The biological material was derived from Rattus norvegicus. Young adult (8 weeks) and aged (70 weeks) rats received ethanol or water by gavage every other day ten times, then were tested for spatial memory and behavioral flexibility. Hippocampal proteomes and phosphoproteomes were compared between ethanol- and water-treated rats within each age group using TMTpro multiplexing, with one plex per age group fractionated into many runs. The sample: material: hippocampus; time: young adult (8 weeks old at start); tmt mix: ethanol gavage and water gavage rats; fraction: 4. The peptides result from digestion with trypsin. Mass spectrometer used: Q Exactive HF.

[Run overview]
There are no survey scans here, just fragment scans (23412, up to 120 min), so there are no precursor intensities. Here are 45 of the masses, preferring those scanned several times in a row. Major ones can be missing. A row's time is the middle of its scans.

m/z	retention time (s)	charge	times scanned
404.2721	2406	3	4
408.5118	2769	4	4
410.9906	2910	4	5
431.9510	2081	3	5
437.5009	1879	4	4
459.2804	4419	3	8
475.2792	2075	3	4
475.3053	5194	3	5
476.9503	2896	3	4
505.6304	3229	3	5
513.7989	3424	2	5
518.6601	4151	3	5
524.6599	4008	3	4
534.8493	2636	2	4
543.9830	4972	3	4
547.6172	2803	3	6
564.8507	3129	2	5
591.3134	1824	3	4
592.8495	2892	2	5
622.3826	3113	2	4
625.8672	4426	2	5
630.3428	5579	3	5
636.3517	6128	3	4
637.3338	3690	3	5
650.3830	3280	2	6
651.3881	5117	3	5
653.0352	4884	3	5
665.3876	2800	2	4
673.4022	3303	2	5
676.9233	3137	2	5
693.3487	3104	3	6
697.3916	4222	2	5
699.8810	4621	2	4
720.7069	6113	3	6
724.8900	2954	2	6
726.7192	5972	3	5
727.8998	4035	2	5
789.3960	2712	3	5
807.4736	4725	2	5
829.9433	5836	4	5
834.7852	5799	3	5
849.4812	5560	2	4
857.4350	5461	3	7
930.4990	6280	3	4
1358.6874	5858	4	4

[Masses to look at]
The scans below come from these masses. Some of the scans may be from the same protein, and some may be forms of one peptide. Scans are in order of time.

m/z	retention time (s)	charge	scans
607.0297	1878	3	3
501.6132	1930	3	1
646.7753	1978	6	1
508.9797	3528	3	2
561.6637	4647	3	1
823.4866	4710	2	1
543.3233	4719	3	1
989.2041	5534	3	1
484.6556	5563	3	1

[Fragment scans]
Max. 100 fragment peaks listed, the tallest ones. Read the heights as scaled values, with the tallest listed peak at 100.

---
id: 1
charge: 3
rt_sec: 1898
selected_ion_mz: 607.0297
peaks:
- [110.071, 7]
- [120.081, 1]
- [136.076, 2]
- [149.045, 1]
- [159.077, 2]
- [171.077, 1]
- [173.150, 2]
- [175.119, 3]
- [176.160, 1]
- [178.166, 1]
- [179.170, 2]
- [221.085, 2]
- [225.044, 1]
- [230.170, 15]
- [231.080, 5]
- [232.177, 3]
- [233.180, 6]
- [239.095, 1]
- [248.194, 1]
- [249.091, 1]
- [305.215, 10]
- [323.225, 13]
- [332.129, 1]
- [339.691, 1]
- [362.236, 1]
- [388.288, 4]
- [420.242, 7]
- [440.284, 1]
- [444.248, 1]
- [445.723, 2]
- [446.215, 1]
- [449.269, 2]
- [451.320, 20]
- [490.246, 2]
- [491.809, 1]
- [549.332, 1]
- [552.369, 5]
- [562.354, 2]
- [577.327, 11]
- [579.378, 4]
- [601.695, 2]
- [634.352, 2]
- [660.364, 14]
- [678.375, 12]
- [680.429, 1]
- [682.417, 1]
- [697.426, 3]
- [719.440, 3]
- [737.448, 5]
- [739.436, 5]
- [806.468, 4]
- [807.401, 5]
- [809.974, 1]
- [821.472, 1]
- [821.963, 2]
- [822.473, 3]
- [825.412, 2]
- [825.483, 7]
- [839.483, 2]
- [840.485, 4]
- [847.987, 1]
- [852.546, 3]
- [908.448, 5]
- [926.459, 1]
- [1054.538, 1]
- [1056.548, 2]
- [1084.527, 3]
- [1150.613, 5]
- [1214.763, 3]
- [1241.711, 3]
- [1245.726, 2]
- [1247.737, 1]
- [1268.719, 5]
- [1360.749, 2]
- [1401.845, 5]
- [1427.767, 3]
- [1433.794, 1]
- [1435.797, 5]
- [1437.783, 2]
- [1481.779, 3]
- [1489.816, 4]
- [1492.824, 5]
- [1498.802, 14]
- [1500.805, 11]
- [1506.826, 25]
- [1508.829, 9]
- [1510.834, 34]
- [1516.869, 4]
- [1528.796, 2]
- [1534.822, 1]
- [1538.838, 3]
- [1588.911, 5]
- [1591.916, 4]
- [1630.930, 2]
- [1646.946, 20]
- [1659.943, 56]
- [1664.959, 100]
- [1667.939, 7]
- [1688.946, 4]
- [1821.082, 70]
Peptide matches:
1. (tmtpro)-DK(tmtpro)QTGETK(tmtpro) (90%)
From: Paralemmin A kinase anchor protein (Pakap, A0A8I6A5A3)
Assigned peaks: 305.215 is whole tag; 420.242 is b1; 451.320 is y1; 552.369 is y2; 821.472 is y5-H2O; 839.483 is y5; 852.546 is b2

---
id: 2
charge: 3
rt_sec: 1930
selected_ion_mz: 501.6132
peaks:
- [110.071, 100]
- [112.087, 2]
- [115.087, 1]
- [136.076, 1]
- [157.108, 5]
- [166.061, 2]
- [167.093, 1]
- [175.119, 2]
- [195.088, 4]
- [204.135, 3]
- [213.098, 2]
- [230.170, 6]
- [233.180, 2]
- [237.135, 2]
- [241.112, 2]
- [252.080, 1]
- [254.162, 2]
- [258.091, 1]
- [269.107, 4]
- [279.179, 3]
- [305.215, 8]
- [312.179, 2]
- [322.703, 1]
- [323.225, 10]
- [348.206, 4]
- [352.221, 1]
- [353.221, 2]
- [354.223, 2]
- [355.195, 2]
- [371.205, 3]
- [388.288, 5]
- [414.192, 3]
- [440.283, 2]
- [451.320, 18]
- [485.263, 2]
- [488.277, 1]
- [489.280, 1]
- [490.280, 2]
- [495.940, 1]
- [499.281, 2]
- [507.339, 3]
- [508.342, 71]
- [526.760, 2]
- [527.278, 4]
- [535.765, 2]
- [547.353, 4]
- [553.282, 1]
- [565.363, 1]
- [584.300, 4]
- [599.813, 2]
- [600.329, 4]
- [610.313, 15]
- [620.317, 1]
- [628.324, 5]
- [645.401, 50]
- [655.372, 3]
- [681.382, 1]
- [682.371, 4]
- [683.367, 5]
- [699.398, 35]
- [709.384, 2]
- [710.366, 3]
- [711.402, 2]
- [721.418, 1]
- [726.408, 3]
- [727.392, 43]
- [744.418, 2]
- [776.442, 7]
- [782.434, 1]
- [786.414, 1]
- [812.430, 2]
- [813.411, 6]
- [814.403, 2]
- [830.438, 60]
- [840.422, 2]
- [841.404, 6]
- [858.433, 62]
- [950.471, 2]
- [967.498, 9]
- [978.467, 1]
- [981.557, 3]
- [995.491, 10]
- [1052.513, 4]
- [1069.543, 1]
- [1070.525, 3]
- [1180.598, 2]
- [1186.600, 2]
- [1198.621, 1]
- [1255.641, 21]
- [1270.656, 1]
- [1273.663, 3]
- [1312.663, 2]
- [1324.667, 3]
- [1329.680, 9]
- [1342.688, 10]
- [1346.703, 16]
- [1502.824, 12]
Peptide matches:
1. RPC(cam)LTVMHGK(tmtpro) (99%)
From: Syntaxin-binding protein 5 (Stxbp5, Q9WU70)
Assigned peaks: 110.071 is immonium H; 112.087 is immonium R-NH3; 167.093 is internal HG-CO; 195.088 is internal HG; 237.135 is b2-NH3; 241.112 is internal MH-CO; 254.162 is b2; 258.091 is internal PC(cam); 269.107 is internal MH; 305.215 is whole tag; 355.195 is b6-H2O(2+); 414.192 is b3; 451.320 is y1; 495.940 is p-NH3(3+); 499.281 is a4; 508.342 is y2; 526.760 is b9(2+); 527.278 is b4; 600.329 is a5; 610.313 is b5-H2O; 628.324 is b5; 645.401 is y3; 699.398 is a6; 709.384 is b6-H2O; 710.366 is b6-NH3; 727.392 is b6; 776.442 is y4; 830.438 is a7; 840.422 is b7-H2O; 841.404 is b7-NH3; 858.433 is b7; 967.498 is a8; 978.467 is b8-NH3; 995.491 is b8; 1052.513 is b9; 1502.824 is p

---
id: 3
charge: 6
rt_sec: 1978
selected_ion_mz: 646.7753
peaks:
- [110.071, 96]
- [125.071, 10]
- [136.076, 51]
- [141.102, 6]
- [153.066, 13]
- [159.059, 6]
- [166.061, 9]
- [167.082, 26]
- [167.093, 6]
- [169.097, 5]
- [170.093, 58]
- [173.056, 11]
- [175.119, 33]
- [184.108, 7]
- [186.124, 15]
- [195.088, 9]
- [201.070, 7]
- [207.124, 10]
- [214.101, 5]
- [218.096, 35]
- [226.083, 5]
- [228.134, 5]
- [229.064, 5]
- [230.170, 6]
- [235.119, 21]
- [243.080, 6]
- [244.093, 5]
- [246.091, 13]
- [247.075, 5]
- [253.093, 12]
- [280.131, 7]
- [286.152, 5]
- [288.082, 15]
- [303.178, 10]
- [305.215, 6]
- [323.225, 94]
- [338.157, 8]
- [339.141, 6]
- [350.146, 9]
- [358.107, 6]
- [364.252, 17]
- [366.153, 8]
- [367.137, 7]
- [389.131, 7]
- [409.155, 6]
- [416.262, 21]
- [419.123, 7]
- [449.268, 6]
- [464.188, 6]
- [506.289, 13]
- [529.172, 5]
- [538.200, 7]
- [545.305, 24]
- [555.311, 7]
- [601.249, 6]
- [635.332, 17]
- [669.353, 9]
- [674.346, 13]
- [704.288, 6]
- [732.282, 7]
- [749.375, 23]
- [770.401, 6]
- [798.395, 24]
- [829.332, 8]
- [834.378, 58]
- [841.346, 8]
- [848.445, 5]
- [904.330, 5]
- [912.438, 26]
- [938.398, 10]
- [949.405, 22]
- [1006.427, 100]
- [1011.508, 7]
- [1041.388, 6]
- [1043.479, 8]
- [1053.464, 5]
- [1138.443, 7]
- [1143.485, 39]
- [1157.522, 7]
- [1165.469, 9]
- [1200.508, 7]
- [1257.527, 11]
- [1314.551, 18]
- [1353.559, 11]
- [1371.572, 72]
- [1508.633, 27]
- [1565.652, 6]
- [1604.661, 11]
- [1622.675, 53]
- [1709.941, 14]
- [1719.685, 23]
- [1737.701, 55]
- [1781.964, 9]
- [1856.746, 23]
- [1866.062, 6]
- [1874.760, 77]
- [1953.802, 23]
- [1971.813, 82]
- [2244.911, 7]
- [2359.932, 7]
Peptide matches:
1. (tmtpro)-NMYSGGENVQMN(deam)GDTPHDGGHGGGGHGDC(cam)EELQR with an M+1 precursor (85%)
From: Electrogenic sodium bicarbonate cotransporter 1 (Slc4a4, Q9JI66)
Assigned peaks: 110.071 is immonium H; 136.076 is immonium Y; 167.093 is internal GH-CO; 173.056 is internal N(deam)G; 175.119 is y1; 195.088 is internal GH; 207.124 is internal PH-CO; 226.083 is internal EN-H2O; 228.134 is internal VQ; 235.119 is internal PH; 244.093 is internal EN; 247.075 is internal MN(deam); 253.093 is internal HD; 286.152 is y2-NH3; 288.082 is internal N(deam)GD; 303.178 is y2; 305.215 is whole tag; 350.146 is internal PHD; 367.137 is internal HDGG; 389.131 is internal N(deam)GDT; 416.262 is y3; 419.123 is internal C(cam)EE; 464.188 is internal PHDGG; 545.305 is y4; 601.249 is internal PHDGGH; 674.346 is y5; 834.378 is y6; 949.405 is y7; 1006.427 is y8; 1043.479 is b7; 1143.485 is y9; 1157.522 is b8; 1200.508 is y10; 1257.527 is y11; 1314.551 is y12; 1353.559 is y13-H2O; 1371.572 is y13; 1508.633 is y14; 1565.652 is y15; 1604.661 is y16-H2O; 1622.675 is y16; 1719.685 is y17-H2O; 1737.701 is y17; 1856.746 is y18-H2O; 1874.760 is y18; 1953.802 is y19-H2O; 1971.813 is y19; 2244.911 is y22; 2359.932 is y23

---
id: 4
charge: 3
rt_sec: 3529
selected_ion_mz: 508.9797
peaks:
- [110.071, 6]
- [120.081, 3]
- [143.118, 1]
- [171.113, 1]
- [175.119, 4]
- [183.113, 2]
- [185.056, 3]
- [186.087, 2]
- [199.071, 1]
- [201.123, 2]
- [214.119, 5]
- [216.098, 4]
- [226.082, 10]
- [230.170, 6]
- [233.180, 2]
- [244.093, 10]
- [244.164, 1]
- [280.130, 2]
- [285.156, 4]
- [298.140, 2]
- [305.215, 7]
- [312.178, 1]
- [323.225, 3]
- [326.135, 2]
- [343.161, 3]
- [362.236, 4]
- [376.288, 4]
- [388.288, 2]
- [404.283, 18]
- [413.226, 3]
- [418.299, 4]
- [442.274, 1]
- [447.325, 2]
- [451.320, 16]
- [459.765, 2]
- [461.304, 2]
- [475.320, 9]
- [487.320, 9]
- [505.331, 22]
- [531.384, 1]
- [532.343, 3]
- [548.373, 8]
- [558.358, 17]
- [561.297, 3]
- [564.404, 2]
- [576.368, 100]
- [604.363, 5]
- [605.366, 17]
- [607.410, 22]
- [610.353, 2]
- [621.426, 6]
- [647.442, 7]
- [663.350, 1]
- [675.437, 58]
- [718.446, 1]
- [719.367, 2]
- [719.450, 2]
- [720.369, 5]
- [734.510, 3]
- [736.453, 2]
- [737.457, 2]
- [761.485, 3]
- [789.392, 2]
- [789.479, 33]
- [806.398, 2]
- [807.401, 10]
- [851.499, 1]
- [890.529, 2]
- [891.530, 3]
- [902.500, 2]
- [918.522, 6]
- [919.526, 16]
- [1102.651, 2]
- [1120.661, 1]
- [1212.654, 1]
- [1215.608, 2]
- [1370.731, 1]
Peptide matches:
1. (tmtpro)-VTAVNEVGK(tmtpro) (99%)
From: Neural cell adhesion molecule L1-like protein (Chl1, M0RC17)
Assigned peaks: 143.118 is internal AV-CO; 171.113 is internal AV; 214.119 is internal VN; 216.098 is internal NE-CO; 226.082 is internal NE-H2O; 244.093 is internal NE; 285.156 is internal AVN; 305.215 is whole tag; 343.161 is internal VNE; 376.288 is a1; 404.283 is b1; 451.320 is y1; 487.320 is b2-H2O; 505.331 is b2; 548.373 is a3; 558.358 is b3-H2O; 576.368 is b3; 607.410 is y3; 647.442 is a4; 675.437 is b4; 718.446 is y4-H2O; 736.453 is y4; 761.485 is a5; 789.479 is b5; 890.529 is a6; 918.522 is b6

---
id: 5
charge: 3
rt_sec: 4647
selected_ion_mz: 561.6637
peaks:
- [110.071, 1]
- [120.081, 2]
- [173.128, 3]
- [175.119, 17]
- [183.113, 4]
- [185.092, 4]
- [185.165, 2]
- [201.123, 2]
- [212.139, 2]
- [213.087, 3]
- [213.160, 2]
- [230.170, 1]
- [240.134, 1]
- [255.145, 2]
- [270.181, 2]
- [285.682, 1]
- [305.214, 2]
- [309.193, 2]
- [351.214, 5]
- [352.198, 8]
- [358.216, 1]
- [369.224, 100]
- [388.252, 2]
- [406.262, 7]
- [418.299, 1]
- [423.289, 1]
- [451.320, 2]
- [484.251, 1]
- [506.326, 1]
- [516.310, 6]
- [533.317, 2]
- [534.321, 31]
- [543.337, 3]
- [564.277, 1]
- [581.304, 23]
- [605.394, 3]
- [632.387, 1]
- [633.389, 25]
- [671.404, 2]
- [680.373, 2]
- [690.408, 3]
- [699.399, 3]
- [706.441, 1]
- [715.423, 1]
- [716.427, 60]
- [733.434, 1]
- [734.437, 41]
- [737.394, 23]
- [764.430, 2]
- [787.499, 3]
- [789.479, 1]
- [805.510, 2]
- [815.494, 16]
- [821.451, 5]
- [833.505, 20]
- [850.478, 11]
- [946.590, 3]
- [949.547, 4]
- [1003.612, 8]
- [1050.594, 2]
Peptide matches:
1. (tmtpro)-TQVTVLGVPDPPR (99%)
From: Neural cell adhesion molecule L1-like protein (Chl1, M0RC17)
Assigned peaks: 173.128 is internal VT-CO; 175.119 is y1; 183.113 is internal VT-H2O; 185.092 is internal PD-CO; 185.165 is internal VL-CO; 201.123 is internal VT; 213.087 is internal PD; 213.160 is internal VL; 255.145 is y2-NH3; 270.181 is internal VLG; 305.214 is whole tag; 351.214 is y3-H2O; 352.198 is y3-NH3; 369.224 is y3; 406.262 is b1; 484.251 is y4; 506.326 is a2; 516.310 is b2-H2O; 534.321 is b2; 564.277 is y5-NH3; 581.304 is y5; 605.394 is a3; 633.389 is b3; 680.373 is y6; 706.441 is a4; 716.427 is b4-H2O; 734.437 is b4; 737.394 is y7; 805.510 is a5; 815.494 is b5-H2O; 833.505 is b5; 850.478 is y8; 946.590 is b6; 949.547 is y9; 1003.612 is b7; 1050.594 is y10

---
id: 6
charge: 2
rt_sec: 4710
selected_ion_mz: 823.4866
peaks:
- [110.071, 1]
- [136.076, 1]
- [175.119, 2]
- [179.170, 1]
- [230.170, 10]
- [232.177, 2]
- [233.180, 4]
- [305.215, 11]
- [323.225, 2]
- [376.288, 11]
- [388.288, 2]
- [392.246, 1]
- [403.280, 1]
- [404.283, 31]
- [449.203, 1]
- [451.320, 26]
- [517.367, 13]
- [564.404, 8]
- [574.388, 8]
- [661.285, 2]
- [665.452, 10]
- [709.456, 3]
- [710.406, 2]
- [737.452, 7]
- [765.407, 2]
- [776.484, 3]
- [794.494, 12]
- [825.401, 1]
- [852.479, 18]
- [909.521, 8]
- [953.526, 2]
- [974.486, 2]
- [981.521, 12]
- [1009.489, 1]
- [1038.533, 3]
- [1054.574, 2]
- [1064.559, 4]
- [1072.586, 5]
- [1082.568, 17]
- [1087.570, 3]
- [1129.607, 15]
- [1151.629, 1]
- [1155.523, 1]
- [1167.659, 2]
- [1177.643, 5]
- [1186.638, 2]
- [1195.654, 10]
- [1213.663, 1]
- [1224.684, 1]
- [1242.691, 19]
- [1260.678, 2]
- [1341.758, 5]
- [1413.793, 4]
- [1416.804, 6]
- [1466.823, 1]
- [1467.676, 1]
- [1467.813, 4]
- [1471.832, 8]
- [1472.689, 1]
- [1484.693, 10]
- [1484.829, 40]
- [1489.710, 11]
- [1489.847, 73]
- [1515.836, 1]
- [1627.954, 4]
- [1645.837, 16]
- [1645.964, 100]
Peptide matches:
1. (tmtpro)-VLGYDETIK(tmtpro) (99%)
From: Paralemmin A kinase anchor protein (Pakap, A0A8I6A5A3)
Assigned peaks: 136.076 is immonium Y; 305.215 is whole tag; 376.288 is a1; 404.283 is b1; 449.203 is internal LGYD; 451.320 is y1; 517.367 is b2; 564.404 is y2; 574.388 is b3; 665.452 is y3; 709.456 is a4; 737.452 is b4; 776.484 is y4-H2O; 794.494 is y4; 852.479 is b5; 909.521 is y5; 953.526 is a6; 981.521 is b6; 1054.574 is y6-H2O; 1064.559 is b7-H2O; 1072.586 is y6; 1082.568 is b7; 1129.607 is y7; 1167.659 is a8; 1177.643 is b8-H2O; 1195.654 is b8; 1224.684 is y8-H2O; 1242.691 is y8; 1645.964 is p

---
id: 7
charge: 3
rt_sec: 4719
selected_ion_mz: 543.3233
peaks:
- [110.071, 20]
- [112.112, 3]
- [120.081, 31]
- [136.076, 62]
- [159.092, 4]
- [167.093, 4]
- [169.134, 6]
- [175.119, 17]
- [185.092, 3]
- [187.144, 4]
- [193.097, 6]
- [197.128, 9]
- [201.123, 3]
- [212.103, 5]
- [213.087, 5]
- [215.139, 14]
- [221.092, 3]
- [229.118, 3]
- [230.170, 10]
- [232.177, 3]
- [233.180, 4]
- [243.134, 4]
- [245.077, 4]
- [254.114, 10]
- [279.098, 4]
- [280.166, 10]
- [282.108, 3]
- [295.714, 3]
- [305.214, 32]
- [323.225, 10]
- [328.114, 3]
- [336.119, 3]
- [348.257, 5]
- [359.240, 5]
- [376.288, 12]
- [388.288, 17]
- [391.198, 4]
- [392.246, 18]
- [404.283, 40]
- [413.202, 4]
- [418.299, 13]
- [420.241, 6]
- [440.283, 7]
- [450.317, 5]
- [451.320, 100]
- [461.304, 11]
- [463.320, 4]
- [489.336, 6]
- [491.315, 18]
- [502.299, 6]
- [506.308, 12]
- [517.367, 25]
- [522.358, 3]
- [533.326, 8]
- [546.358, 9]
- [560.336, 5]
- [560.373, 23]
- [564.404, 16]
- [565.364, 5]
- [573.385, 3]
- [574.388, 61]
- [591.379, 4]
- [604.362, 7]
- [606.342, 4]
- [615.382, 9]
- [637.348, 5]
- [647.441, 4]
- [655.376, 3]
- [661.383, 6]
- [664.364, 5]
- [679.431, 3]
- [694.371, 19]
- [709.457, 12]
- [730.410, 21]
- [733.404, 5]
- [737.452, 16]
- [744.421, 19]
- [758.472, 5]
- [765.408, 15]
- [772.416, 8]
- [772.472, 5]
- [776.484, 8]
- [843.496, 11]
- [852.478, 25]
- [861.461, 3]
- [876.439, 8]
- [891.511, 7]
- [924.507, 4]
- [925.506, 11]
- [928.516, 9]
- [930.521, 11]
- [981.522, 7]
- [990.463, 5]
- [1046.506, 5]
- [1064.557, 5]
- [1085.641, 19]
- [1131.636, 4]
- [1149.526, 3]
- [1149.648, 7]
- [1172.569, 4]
Relative to scan 6, this peptide measures about 18.01 Da lighter. Shared peaks include scan 6's b1, b2, b3, b4, b5, b6, y1 and y2. Shifted by that mass: that scan's b7 to 1064.557, y3 to 647.441, y4 to 776.484, y5 to 891.511.
Peptide matches:
1. (tmtpro)-VLGYDET(-h2o)IK(tmtpro) (90%)
From: Paralemmin A kinase anchor protein (Pakap, A0A8I6A5A3)
Assigned peaks: 136.076 is immonium Y; 305.214 is whole tag; 328.114 is internal DET(-h2o); 336.119 is internal GYD; 376.288 is a1; 404.283 is b1; 451.320 is y1; 517.367 is b2; 564.404 is y2; 574.388 is b3; 647.441 is y3; 709.457 is a4; 737.452 is b4; 758.472 is y4-H2O; 776.484 is y4; 852.478 is b5; 891.511 is y5; 981.522 is b6; 1064.557 is b7

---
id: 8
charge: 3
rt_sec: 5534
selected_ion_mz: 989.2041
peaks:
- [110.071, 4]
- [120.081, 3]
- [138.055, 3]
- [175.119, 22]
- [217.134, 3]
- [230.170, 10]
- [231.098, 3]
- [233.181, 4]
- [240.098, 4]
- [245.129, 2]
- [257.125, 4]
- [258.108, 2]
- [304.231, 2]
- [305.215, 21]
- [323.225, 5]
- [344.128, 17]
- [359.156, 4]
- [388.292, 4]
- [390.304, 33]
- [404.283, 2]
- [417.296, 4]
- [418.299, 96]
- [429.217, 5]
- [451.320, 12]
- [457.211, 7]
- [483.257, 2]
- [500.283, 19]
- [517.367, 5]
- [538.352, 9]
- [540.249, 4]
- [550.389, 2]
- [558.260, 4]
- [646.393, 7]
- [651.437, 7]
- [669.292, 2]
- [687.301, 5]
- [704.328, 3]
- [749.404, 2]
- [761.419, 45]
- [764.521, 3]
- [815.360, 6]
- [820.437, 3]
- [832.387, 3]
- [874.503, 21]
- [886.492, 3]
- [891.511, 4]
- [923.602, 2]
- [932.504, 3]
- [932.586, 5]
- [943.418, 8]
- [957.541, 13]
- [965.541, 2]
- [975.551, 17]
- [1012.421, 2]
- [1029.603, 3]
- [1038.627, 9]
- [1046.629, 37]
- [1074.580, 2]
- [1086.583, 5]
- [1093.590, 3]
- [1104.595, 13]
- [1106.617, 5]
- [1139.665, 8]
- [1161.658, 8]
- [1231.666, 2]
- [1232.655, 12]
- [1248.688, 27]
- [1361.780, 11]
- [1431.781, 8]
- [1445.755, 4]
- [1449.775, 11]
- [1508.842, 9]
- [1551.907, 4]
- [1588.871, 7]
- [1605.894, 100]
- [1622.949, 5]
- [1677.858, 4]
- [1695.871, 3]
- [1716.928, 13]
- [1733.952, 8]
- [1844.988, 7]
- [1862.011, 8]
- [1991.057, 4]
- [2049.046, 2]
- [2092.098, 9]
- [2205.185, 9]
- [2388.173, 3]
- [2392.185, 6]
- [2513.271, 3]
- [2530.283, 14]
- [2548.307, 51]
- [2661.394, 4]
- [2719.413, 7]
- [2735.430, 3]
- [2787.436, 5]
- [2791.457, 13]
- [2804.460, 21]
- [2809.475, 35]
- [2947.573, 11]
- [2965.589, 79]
Peptide matches:
1. (tmtpro)-IPMDITEQQPFLSDNK(tmtpro)PLDR (99%)
From: Electrogenic sodium bicarbonate cotransporter 1 (Slc4a4, Q9JI66)
Assigned peaks: 120.081 is immonium F; 175.119 is y1; 217.134 is internal PF-CO; 231.098 is internal TE; 240.098 is internal EQ-H2O; 245.129 is internal PF; 257.125 is internal QQ; 258.108 is internal EQ; 305.215 is whole tag; 344.128 is internal PMD; 359.156 is internal TEQ; 390.304 is a1; 418.299 is b1; 457.211 is internal PMDI; 483.257 is y4-NH3; 500.283 is y4; 558.260 is internal PMDIT; 646.393 is b3; 687.301 is internal PMDITE; 761.419 is b4; 874.503 is b5; 932.586 is y5; 957.541 is b6-H2O; 975.551 is b6; 1029.603 is y6-NH3; 1046.629 is y6; 1086.583 is b7-H2O; 1104.595 is b7; 1161.658 is y7; 1231.666 is y8-NH3; 1232.655 is b8; 1248.688 is y8; 1361.780 is y9; 1508.842 is y10; 1588.871 is y11-NH3; 1605.894 is y11; 1716.928 is y12-NH3; 1733.952 is y12; 1844.988 is y13-NH3; 1862.011 is y13; 1991.057 is y14; 2092.098 is y15; 2205.185 is y16; 2530.283 is y19-H2O; 2548.307 is y19; 2965.589 is p

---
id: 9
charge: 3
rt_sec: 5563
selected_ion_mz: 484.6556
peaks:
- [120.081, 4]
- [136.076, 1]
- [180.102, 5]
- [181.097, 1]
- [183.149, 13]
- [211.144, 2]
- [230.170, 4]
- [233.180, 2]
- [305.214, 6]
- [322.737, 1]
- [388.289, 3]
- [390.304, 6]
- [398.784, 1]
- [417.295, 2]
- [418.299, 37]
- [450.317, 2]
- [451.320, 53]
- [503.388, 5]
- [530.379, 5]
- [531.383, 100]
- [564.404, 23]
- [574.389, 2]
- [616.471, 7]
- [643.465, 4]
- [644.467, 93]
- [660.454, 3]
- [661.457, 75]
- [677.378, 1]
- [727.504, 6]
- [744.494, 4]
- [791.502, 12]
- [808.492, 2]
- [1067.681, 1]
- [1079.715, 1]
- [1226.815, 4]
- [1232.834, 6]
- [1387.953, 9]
Peptide matches:
1. (tmtpro)-LLLM(ox)PLK(tmtpro) (99%)
From: Electrogenic sodium bicarbonate cotransporter 1 (Slc4a4, Q9JI66)
Assigned peaks: 183.149 is internal PL-CO; 211.144 is internal PL; 305.214 is whole tag; 390.304 is a1; 418.299 is b1; 451.320 is y1; 503.388 is a2; 531.383 is b2; 564.404 is y2; 616.471 is a3; 644.467 is b3; 661.457 is y3; 727.504 is b4-CH4SO; 744.494 is y4-CH4SO; 791.502 is b4; 808.492 is y4

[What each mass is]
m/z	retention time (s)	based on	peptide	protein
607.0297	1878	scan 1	(tmtpro)-DK(tmtpro)QTGETK(tmtpro)	Pakap
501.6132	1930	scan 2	RPC(cam)LTVMHGK(tmtpro)	Stxbp5
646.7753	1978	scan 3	(tmtpro)-NMYSGGENVQMN(deam)GDTPHDGGHGGGGHGDC(cam)EELQR with an M+1 precursor	Slc4a4
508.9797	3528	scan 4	(tmtpro)-VTAVNEVGK(tmtpro)	Chl1
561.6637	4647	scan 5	(tmtpro)-TQVTVLGVPDPPR	Chl1
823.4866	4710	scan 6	(tmtpro)-VLGYDETIK(tmtpro)	Pakap
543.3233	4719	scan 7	(tmtpro)-VLGYDET(-h2o)IK(tmtpro)	Pakap
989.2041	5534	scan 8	(tmtpro)-IPMDITEQQPFLSDNK(tmtpro)PLDR	Slc4a4
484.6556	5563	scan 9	(tmtpro)-LLLM(ox)PLK(tmtpro)	Slc4a4

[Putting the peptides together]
- Scans 1, 6 and 7: 2 peptides of Paralemmin A kinase anchor protein (Pakap, A0A8I6A5A3). These scans cover residues 145-152 and 296-304 of its 1299 residues.
- Scans 3, 8 and 9: 3 peptides of Electrogenic sodium bicarbonate cotransporter 1 (Slc4a4, Q9JI66). These scans cover residues 405-438, 928-934 and 1047-1066 of its 1079 residues.
- Scans 4 and 5: 2 peptides of Neural cell adhesion molecule L1-like protein (Chl1, M0RC17). These scans cover residues 619-631 and 701-709 of its 1224 residues.